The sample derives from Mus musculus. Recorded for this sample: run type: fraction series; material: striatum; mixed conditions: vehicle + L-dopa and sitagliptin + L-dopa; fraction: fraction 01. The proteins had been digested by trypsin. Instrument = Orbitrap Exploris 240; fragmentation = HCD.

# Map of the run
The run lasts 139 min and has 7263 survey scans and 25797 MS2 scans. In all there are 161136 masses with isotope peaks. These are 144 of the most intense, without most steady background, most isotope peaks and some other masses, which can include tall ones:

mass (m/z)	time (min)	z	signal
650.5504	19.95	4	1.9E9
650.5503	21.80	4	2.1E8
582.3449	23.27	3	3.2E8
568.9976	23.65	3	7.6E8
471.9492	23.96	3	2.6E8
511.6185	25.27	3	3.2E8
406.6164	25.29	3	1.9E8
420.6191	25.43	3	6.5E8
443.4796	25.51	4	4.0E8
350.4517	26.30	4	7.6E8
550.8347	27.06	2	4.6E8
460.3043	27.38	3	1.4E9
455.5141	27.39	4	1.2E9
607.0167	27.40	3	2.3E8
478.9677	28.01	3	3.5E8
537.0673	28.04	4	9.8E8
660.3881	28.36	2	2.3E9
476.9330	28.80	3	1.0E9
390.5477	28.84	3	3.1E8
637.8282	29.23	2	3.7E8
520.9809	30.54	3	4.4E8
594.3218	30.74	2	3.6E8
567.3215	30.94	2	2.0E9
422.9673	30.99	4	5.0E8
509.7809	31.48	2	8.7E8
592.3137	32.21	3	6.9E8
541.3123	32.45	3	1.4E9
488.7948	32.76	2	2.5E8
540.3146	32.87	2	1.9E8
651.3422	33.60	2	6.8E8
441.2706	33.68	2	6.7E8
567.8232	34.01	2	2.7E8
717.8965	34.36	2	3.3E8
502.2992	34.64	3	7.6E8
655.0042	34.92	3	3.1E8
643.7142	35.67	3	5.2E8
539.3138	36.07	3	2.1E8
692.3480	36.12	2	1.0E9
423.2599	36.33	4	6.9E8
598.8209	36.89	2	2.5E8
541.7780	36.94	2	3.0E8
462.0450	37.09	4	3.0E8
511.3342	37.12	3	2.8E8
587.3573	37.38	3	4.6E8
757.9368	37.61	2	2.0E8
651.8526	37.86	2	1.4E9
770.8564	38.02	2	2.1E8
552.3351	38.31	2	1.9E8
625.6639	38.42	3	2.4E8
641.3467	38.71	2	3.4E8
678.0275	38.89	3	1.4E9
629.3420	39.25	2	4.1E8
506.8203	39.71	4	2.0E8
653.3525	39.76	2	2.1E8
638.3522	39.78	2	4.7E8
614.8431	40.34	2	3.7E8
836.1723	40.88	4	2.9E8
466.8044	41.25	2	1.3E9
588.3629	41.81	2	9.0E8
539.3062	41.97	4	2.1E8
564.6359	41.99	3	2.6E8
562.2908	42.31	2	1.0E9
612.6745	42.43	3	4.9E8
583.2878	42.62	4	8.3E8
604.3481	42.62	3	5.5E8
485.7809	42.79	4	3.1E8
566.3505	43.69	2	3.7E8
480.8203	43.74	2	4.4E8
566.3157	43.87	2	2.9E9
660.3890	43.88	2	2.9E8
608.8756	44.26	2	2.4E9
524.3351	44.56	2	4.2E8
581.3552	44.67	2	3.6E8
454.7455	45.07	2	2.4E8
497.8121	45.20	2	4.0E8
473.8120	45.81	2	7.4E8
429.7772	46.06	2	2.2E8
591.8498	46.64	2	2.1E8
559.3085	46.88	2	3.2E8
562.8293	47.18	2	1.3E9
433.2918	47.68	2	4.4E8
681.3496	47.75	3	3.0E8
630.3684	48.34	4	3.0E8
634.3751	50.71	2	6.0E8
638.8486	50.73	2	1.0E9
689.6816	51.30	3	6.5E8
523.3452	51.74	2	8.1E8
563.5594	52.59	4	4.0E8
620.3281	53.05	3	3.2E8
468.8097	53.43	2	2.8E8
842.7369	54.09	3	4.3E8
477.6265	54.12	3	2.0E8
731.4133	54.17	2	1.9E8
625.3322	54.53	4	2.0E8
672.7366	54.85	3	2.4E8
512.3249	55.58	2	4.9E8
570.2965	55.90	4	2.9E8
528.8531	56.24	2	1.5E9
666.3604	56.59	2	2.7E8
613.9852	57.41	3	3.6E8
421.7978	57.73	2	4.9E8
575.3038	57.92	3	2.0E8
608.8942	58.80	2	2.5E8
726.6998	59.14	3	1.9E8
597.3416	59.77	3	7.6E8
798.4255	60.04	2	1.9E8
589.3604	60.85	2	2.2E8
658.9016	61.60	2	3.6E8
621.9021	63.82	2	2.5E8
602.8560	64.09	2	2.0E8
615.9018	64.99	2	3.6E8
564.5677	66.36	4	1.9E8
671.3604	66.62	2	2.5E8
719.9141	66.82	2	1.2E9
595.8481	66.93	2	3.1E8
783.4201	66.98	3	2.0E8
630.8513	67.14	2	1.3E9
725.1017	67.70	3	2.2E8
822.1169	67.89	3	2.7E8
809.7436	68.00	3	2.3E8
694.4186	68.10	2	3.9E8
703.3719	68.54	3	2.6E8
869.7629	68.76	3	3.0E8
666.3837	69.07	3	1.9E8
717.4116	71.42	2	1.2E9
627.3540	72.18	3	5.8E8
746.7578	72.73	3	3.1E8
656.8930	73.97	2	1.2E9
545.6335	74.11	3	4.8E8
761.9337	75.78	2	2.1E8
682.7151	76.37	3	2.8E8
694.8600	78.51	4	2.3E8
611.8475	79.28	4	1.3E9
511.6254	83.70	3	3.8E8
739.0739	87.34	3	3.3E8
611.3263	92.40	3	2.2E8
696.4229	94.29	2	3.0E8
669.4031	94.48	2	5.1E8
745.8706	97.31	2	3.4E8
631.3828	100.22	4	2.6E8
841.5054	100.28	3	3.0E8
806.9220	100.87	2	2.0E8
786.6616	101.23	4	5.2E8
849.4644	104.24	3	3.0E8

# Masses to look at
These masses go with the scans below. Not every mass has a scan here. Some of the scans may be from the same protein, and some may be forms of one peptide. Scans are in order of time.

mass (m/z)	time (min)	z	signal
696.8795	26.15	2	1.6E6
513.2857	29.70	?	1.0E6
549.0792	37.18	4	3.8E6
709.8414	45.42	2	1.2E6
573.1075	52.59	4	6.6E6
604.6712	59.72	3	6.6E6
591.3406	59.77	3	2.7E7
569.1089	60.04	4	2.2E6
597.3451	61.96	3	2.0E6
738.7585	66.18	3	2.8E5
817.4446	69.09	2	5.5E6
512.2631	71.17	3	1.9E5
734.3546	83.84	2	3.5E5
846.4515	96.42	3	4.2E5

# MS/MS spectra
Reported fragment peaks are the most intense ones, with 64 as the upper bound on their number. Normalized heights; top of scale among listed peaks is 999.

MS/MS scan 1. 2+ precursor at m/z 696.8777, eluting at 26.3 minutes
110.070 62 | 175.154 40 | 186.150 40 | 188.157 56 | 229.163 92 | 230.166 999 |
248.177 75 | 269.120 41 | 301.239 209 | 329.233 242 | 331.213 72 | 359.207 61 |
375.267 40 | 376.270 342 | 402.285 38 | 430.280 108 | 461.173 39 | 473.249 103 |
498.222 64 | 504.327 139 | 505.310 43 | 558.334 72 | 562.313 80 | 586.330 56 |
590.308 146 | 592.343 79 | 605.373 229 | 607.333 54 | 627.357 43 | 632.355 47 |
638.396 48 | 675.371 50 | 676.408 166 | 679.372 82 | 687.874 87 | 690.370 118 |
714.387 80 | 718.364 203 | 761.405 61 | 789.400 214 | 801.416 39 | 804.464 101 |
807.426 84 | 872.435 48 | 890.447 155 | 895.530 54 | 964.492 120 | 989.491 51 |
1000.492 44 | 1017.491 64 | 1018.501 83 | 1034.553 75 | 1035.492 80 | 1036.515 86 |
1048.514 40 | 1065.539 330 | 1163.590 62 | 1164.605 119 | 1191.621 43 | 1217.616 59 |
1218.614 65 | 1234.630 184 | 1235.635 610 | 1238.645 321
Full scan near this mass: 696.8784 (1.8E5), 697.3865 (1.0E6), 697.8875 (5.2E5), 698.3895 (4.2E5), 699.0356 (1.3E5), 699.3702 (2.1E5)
Candidate: [+229.1629]-EGGIQSSEK[+229.1629]
Match probability: 99%
Protein: Trafficking protein particle complex 8 (Trappc8, A0A286YCX6)
Peak labels: [(376.27, "y1"), (505.31, "y2"), (592.34, "y3"), (679.37, "y4"), (807.43, "y5"), (1034.55, "y8"), (359.21, "b1"), (473.25, "b3"), (586.33, "b4"), (714.39, "b5"), (801.42, "b6"), (1017.49, "b8"), (331.21, "a1"), (558.33, "a4"), (989.49, "a8"), (687.87, "p-H2O++"), (230.17, "cleaved tag")]

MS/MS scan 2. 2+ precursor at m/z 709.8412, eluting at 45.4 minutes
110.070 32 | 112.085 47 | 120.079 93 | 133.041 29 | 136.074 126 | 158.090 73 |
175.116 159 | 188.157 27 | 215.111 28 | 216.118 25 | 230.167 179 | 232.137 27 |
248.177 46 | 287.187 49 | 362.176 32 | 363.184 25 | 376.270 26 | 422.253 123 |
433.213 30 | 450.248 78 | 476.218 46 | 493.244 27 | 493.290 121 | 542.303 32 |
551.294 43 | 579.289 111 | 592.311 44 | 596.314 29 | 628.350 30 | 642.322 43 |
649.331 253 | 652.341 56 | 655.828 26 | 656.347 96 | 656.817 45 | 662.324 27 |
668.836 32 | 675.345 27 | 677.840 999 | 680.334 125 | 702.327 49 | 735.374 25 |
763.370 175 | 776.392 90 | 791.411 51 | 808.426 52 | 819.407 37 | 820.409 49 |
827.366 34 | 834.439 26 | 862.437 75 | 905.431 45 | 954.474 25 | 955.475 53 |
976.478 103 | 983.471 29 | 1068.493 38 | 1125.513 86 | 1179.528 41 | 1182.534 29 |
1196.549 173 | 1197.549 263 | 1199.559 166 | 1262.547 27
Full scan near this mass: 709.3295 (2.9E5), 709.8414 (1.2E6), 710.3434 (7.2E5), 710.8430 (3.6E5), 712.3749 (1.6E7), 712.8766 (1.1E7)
Candidate: [+229.1629]-GYETM[+15.9949]VNFGR
Match probability: 99%
Protein: Receptor expression-enhancing protein 3 (Reep3, Q99KK1)
Peak labels: [(175.12, "y1"), (232.14, "y2"), (493.24, "y4"), (592.31, "y5"), (287.19, "b1"), (450.25, "b2"), (579.29, "b3"), (680.33, "b4"), (827.37, "b5"), (158.09, "y1-NH3"), (215.11, "y2-NH3"), (362.18, "y3-NH3"), (476.22, "y4-NH3"), (675.35, "y6-CH4SO"), (776.39, "y7-CH4SO"), (905.43, "y8-CH4SO"), (1068.49, "y9-CH4SO"), (662.32, "b4-H2O"), (763.37, "b5-CH4SO"), (862.44, "b6-CH4SO"), (976.48, "b7-CH4SO"), (422.25, "a2"), (551.29, "a3"), (652.34, "a4"), (677.84, "p-CH4SO++"), (112.09, "imm. R-NH3"), (120.08, "imm. F"), (136.07, "imm. Y"), (230.17, "cleaved tag")]

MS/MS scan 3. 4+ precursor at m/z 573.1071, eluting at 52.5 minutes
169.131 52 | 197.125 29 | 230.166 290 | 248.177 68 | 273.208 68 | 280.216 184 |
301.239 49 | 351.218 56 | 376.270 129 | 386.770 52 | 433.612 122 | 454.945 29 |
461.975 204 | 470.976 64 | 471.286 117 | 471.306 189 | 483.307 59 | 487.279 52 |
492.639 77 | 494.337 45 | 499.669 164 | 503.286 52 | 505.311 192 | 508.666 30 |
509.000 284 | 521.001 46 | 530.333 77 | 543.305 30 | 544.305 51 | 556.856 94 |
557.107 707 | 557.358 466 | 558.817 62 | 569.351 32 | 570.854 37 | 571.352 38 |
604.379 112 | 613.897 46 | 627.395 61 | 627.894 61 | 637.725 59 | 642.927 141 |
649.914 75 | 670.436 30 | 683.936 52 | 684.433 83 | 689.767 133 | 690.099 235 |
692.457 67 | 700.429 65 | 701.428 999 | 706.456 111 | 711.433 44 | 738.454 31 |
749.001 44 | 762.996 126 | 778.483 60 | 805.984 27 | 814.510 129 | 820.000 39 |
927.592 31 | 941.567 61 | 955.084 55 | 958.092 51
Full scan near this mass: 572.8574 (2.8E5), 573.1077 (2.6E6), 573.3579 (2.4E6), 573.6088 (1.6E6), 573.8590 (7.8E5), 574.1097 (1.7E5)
Candidate: [+229.1629]-K[+229.1629]M[+15.9949]GVDK[+229.1629]IIPVEK[+229.1629]
Match probability: 99%
Protein: Microtubule-associated protein RP/EB family member 3 (Mapre3, Q6PER3)
Peak labels: [(376.27, "y1"), (505.31, "y2"), (604.38, "y3"), (701.43, "y4"), (351.22, "y4++"), (814.51, "y5"), (927.59, "y6"), (642.93, "y7++"), (778.48, "y10++"), (503.29, "b5++"), (454.95, "b6+++"), (738.45, "b7++"), (492.64, "b7+++"), (530.33, "b8+++"), (941.57, "b5-CH4SO"), (706.46, "a2"), (557.11, "p-CH4SO++++"), (230.17, "cleaved tag"), (557.36, "p-CH4SO++++ 13C")]

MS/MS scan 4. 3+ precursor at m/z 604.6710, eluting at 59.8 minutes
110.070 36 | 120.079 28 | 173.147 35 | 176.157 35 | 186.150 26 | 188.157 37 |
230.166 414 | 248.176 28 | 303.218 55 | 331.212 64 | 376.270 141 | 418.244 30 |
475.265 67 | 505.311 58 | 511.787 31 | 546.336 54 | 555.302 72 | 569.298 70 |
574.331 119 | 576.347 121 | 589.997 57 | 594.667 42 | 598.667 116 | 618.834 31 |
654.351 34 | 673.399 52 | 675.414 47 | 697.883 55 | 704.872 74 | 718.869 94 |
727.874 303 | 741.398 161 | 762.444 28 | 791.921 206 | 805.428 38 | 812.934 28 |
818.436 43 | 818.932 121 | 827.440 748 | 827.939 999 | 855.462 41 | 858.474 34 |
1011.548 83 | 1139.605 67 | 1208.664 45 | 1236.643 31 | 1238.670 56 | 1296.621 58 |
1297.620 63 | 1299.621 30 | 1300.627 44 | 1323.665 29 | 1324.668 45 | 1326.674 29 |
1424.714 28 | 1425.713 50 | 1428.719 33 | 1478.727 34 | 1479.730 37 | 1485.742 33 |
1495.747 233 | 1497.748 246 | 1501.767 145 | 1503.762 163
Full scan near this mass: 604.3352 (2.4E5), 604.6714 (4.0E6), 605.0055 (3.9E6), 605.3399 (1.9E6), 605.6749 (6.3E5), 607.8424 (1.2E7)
Candidate: none found

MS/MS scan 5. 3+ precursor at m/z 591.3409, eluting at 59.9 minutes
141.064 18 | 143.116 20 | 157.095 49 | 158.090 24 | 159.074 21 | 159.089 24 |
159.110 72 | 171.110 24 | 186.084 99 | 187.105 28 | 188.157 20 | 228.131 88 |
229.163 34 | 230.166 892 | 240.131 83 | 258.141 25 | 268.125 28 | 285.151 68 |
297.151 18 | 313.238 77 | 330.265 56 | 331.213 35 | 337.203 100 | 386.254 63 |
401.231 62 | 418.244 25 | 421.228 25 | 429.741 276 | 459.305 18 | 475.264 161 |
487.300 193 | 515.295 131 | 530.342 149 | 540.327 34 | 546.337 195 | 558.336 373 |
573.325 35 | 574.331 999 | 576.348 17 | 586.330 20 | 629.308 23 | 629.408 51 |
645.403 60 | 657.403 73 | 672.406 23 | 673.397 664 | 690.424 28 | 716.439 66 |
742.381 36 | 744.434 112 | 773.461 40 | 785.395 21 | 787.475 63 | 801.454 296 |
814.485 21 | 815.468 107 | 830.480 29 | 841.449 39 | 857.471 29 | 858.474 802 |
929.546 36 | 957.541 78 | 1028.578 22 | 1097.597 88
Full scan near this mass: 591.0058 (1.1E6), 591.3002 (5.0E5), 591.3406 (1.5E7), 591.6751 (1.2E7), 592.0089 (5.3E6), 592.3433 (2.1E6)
Candidate: [+229.1629]-TSGVVQGVASVAE[-18.0106]K[+229.1629]
Match probability: 90%
Protein: Beta-synuclein (Sncb, Q91ZZ3)
Peak labels: [(487.30, "y2"), (558.34, "y3"), (657.40, "y4"), (744.43, "y5"), (815.47, "y6"), (331.21, "b1"), (418.24, "b2"), (475.26, "b3"), (574.33, "b4"), (673.40, "b5"), (801.45, "b6"), (858.47, "b7"), (957.54, "b8"), (1028.58, "b9"), (540.33, "y3-H2O"), (841.45, "b7-NH3"), (1097.60, "b10-H2O"), (546.34, "a4"), (645.40, "a5"), (773.46, "a6"), (830.48, "a7"), (929.55, "a8"), (141.06, "internal AS-H2O"), (143.12, "internal VA-CO"), (157.10, "internal GV"), (158.09, "internal QG-CO"), (159.07, "internal AS"), (159.11, "internal SV-CO"), (171.11, "internal VA"), (186.08, "internal QG"), (187.11, "internal SV"), (228.13, "internal VQ"), (240.13, "internal VAS-H2O"), (258.14, "internal VAS"), (285.15, "internal VQG"), (230.17, "cleaved tag")]

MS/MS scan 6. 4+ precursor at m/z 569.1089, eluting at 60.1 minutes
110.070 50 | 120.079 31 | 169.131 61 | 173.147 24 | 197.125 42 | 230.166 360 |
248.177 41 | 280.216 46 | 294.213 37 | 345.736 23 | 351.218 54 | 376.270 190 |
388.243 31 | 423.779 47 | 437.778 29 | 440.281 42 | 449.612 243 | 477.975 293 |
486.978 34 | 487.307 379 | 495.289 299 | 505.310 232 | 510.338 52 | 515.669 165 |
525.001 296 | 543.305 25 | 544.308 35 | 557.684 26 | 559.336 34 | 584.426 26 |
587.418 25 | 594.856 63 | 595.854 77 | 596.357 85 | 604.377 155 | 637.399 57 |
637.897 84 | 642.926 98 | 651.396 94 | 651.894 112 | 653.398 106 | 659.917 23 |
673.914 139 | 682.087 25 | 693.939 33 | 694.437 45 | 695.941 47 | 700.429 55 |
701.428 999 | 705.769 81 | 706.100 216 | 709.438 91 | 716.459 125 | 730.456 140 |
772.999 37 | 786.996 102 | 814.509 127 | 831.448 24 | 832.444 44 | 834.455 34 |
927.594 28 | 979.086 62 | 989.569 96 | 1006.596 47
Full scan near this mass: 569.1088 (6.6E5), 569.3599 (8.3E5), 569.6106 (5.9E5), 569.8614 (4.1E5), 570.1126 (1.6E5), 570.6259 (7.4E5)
Compared with scan 3, this peptide measures about 15.99 Da lighter. The peaks in common include that scan's y1, y2, y3, y4, y4++, y5, y6 and y7++. Shifted by that mass, divided by the ion's charge: scan 3's b5++ to 495.29, b6+++ to 449.61, b7++ to 730.46, b7+++ to 487.31, b8+++ to 525.00.
Candidate: [+229.1629]-K[+229.1629]MGVDK[+229.1629]IIPVEK[+229.1629]
Match probability: 99%
Protein: Microtubule-associated protein RP/EB family member 3 (Mapre3, Q6PER3)
Peak labels: [(376.27, "y1"), (505.31, "y2"), (604.38, "y3"), (701.43, "y4"), (351.22, "y4++"), (814.51, "y5"), (927.59, "y6"), (642.93, "y7++"), (587.42, "b1"), (294.21, "b1++"), (388.24, "b3++"), (437.78, "b4++"), (989.57, "b5"), (495.29, "b5++"), (673.91, "b6++"), (449.61, "b6+++"), (730.46, "b7++"), (487.31, "b7+++"), (787.00, "b8++"), (525.00, "b8+++"), (169.13, "internal PV-CO"), (197.13, "internal PV"), (584.43, "internal K[+229.1629]II"), (230.17, "cleaved tag")]

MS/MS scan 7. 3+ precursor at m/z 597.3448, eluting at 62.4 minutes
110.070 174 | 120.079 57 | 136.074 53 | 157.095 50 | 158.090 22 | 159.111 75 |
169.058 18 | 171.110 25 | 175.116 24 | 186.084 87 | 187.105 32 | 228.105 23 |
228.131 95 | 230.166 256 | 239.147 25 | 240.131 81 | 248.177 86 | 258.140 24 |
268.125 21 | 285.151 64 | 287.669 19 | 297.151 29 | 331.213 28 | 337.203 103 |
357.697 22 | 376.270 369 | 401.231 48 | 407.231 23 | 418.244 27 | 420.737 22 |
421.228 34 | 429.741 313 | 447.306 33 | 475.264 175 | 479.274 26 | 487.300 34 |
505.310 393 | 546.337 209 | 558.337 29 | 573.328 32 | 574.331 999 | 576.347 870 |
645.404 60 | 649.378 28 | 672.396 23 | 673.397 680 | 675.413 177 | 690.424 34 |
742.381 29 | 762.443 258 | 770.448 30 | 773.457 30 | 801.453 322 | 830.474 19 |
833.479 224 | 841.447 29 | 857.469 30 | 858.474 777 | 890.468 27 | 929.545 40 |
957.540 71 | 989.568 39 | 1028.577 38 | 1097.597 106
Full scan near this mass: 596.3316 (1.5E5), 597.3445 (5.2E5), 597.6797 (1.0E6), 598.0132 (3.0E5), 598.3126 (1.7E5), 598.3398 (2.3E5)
Compared with scan 5, this peptide measures about 18.01 Da heavier. Shared peaks include that scan's b2, b3, b4, b5, b6, b7, b8 and b9. Shifted by that mass: scan 5's y2 to 505.31, y3 to 576.35, y4 to 675.41, y5 to 762.44, y6 to 833.48.
Candidate: [+229.1629]-TSGVVQGVASVAEK[+229.1629]
Match probability: 99%
Protein: Beta-synuclein (Sncb, Q91ZZ3)
Peak labels: [(376.27, "y1"), (505.31, "y2"), (576.35, "y3"), (675.41, "y4"), (762.44, "y5"), (833.48, "y6"), (989.57, "y8"), (331.21, "b1"), (418.24, "b2"), (475.26, "b3"), (574.33, "b4"), (673.40, "b5"), (801.45, "b6"), (858.47, "b7"), (957.54, "b8"), (1028.58, "b9"), (487.30, "y2-H2O"), (558.34, "y3-H2O"), (649.38, "y11-H2O++"), (841.45, "b7-NH3"), (1097.60, "b10-H2O"), (546.34, "a4"), (645.40, "a5"), (773.46, "a6"), (830.47, "a7"), (929.55, "a8"), (157.10, "internal GV"), (158.09, "internal QG-CO"), (159.11, "internal SV-CO"), (171.11, "internal VA"), (186.08, "internal QG"), (187.11, "internal SV"), (228.13, "internal VQ"), (240.13, "internal VAS-H2O"), (258.14, "internal VAS"), (285.15, "internal VQG"), (230.17, "cleaved tag")]

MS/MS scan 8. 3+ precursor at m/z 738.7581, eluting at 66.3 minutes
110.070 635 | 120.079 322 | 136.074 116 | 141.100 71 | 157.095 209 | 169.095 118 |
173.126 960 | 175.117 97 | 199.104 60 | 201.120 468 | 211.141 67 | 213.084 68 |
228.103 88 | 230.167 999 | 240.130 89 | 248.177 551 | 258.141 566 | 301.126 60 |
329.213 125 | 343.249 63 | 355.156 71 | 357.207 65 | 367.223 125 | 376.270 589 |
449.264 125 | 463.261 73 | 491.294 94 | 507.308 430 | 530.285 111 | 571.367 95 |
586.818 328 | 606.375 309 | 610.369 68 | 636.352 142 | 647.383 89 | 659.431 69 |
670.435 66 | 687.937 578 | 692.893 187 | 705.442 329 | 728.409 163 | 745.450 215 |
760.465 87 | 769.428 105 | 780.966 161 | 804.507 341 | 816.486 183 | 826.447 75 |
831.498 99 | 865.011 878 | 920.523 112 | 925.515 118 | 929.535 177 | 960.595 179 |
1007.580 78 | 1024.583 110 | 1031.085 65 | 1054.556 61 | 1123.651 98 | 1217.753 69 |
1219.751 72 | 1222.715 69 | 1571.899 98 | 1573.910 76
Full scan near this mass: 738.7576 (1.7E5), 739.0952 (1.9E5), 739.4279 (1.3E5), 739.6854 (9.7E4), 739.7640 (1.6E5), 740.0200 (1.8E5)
Candidate: TVGVEPAADGK[+229.1629]GVVVVMK[+229.1629]
Match probability: 99%
Protein: Large ribosomal subunit protein eL28 (Rpl28, P41105)
Peak labels: [(376.27, "y1"), (507.31, "y2"), (606.38, "y3"), (705.44, "y4"), (804.51, "y5"), (960.60, "y7"), (659.43, "y8++"), (687.94, "y9++"), (745.45, "y10++"), (780.97, "y11++"), (816.49, "y12++"), (865.01, "y13++"), (929.54, "y14++"), (1007.58, "y16++"), (201.12, "b2"), (258.14, "b3"), (357.21, "b4"), (920.52, "y14-H2O++"), (240.13, "b3-H2O"), (173.13, "a2"), (329.21, "a4"), (141.10, "internal PA-CO"), (157.10, "internal VG"), (169.10, "internal PA"), (355.16, "internal PAAD"), (571.37, "internal GK[+229.1629]GV"), (769.43, "internal PAADGK[+229.1629]"), (230.17, "cleaved tag")]

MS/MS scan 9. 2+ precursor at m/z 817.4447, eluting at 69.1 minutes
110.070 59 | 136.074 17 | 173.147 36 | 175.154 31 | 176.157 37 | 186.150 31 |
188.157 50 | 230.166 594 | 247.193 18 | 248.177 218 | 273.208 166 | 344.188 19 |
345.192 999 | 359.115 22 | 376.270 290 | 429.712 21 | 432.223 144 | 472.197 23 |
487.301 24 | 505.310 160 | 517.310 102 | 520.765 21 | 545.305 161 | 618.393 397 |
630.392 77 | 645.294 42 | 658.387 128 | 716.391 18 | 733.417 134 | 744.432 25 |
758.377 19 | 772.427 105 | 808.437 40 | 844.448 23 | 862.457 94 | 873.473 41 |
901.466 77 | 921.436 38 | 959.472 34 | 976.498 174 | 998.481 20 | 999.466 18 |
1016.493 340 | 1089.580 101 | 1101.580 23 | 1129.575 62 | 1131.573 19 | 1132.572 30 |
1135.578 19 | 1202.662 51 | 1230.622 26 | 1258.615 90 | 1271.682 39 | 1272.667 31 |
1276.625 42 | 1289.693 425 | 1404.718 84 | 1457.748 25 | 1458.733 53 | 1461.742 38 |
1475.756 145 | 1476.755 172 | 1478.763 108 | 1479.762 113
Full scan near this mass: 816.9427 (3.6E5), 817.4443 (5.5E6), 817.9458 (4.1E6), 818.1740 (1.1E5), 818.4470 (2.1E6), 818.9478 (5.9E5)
Candidate: none found

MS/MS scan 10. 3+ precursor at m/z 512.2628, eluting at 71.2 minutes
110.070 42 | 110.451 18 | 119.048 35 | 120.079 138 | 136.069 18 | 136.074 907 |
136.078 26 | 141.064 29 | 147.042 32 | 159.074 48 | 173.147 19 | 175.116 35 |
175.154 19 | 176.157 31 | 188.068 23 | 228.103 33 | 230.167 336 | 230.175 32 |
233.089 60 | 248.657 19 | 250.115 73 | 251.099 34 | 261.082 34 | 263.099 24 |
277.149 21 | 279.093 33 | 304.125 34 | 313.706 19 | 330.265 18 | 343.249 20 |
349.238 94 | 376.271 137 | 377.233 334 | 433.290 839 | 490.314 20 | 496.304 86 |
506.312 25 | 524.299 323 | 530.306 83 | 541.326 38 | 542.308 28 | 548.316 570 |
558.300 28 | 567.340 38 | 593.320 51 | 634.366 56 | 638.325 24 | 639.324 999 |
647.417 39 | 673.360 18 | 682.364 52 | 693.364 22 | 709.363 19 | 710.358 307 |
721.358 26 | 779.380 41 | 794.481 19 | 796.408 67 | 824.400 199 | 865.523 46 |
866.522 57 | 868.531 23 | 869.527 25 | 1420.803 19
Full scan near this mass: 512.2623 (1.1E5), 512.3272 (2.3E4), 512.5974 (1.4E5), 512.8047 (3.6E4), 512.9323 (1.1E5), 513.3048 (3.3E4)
Candidate: [+229.1629]-FFDANYDGK[+229.1629]
Match probability: 99%
Protein: Microtubule-associated protein RP/EB family member 3 (Mapre3, Q6PER3) (or a close relative)
Peak labels: [(376.27, "y1"), (433.29, "y2"), (548.32, "y3"), (377.23, "b1"), (524.30, "b2"), (639.32, "b3"), (710.36, "b4"), (824.40, "b5"), (530.31, "y3-H2O"), (693.36, "y4-H2O"), (349.24, "a1"), (496.30, "a2"), (682.36, "a4"), (796.41, "a5"), (251.10, "internal YD-CO"), (263.10, "internal FD"), (279.09, "internal YD"), (120.08, "imm. F"), (136.07, "imm. Y"), (230.17, "cleaved tag")]

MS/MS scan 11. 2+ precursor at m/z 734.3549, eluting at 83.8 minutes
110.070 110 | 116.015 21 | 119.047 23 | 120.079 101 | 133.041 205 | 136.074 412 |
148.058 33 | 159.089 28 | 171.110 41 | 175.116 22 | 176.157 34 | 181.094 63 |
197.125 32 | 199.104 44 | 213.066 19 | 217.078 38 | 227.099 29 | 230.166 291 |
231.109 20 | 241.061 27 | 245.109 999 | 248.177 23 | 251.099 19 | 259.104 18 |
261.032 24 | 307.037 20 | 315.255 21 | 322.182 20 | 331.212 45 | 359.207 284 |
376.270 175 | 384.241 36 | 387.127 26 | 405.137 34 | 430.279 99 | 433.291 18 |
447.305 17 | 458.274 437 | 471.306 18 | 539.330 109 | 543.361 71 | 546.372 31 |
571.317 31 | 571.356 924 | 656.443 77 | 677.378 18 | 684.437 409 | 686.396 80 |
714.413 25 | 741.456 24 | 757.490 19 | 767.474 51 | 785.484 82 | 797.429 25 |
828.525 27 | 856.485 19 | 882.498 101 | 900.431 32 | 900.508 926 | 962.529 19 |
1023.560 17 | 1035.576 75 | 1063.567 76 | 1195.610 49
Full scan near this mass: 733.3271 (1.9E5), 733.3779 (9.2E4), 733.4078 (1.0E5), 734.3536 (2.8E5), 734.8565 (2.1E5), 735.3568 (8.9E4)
Candidate: [+229.1629]-EVLITDYC[+57.0215]PE
Match probability: 99%
Protein: Odorant-binding protein 1a (Obp1a, Q9D3H2)
Peak labels: [(148.06, "y1"), (245.11, "y2"), (405.14, "y3"), (359.21, "b1"), (458.27, "b2"), (571.36, "b3"), (684.44, "b4"), (785.48, "b5"), (900.51, "b6"), (1063.57, "b7"), (227.10, "y2-H2O"), (387.13, "y3-H2O"), (767.47, "b5-H2O"), (882.50, "b6-H2O"), (331.21, "a1"), (430.28, "a2"), (543.36, "a3"), (656.44, "a4"), (757.49, "a5"), (1035.58, "a7"), (217.08, "internal TD"), (133.04, "imm. C(cam)"), (136.07, "imm. Y"), (230.17, "cleaved tag")]

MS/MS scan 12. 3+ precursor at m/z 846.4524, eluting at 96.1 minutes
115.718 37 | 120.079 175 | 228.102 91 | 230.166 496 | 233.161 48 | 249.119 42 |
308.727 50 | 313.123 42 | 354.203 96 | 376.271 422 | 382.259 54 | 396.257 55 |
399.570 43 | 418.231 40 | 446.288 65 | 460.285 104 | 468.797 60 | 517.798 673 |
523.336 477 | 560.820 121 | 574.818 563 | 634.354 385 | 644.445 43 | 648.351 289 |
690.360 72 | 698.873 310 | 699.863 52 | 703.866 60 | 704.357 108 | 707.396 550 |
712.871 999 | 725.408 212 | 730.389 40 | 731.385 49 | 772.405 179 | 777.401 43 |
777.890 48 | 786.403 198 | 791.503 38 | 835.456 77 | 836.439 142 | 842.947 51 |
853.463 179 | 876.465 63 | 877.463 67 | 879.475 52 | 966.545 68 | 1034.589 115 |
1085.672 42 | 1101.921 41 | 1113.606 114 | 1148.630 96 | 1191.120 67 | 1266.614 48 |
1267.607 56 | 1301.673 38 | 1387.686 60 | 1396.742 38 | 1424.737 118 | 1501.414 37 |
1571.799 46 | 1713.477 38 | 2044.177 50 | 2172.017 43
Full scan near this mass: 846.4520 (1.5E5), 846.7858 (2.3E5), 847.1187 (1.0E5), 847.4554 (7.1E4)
Candidate: [+229.1629]-GK[+229.1629]FQDNFEFIQW[+15.9949]FK[+229.1629]
Match probability: 90%
Protein: Microtubule-associated protein RP/EB family member 3 (Mapre3, Q6PER3)
Peak labels: [(376.27, "y1"), (523.34, "y2"), (725.41, "y3"), (853.46, "y4"), (966.55, "y5"), (1113.61, "y6"), (644.45, "b2"), (791.50, "b3"), (396.26, "b3++"), (460.29, "b4++"), (1034.59, "b5"), (517.80, "b5++"), (1148.63, "b6"), (574.82, "b6++"), (648.35, "b7++"), (1424.74, "b8"), (712.87, "b8++"), (1571.80, "b9"), (786.40, "b9++"), (842.95, "b10++"), (707.40, "y3-H2O"), (835.46, "y4-H2O"), (836.44, "y4-NH3"), (703.87, "b8-H2O++"), (704.36, "b8-NH3++"), (777.40, "b9-H2O++"), (777.89, "b9-NH3++"), (1396.74, "a8"), (120.08, "imm. F"), (230.17, "cleaved tag")]

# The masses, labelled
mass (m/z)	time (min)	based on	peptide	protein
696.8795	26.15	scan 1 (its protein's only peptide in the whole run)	[+229.1629]-EGGIQSSEK[+229.1629]	Trappc8 (rests on one peptide)
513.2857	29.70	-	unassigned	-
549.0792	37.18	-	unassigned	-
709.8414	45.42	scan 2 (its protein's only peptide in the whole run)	[+229.1629]-GYETM[+15.9949]VNFGR	Reep3 (rests on one peptide)
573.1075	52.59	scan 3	[+229.1629]-K[+229.1629]M[+15.9949]GVDK[+229.1629]IIPVEK[+229.1629]	Mapre3
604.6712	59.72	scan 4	unassigned	-
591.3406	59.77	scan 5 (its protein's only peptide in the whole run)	[+229.1629]-TSGVVQGVASVAE[-18.0106]K[+229.1629]	Sncb (rests on one peptide)
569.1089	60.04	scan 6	[+229.1629]-K[+229.1629]MGVDK[+229.1629]IIPVEK[+229.1629]	Mapre3
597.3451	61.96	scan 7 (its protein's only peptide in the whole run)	[+229.1629]-TSGVVQGVASVAEK[+229.1629]	Sncb (rests on one peptide)
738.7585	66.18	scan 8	TVGVEPAADGK[+229.1629]GVVVVMK[+229.1629]	Rpl28
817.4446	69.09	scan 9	unassigned	-
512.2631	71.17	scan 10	[+229.1629]-FFDANYDGK[+229.1629]	Mapre3 (or a close relative)
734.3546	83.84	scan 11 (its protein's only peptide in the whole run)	[+229.1629]-EVLITDYC[+57.0215]PE	Obp1a (rests on one peptide)
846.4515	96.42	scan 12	[+229.1629]-GK[+229.1629]FQDNFEFIQW[+15.9949]FK[+229.1629]	Mapre3

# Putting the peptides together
- Scans 3, 6, 10 and 12: 3 peptides of Microtubule-associated protein RP/EB family member 3 (Mapre3, Q6PER3). These scans cover residues 84-95, 99-112 and 114-122 of its 281 residues. 1 of the peptides could also come from a close relative.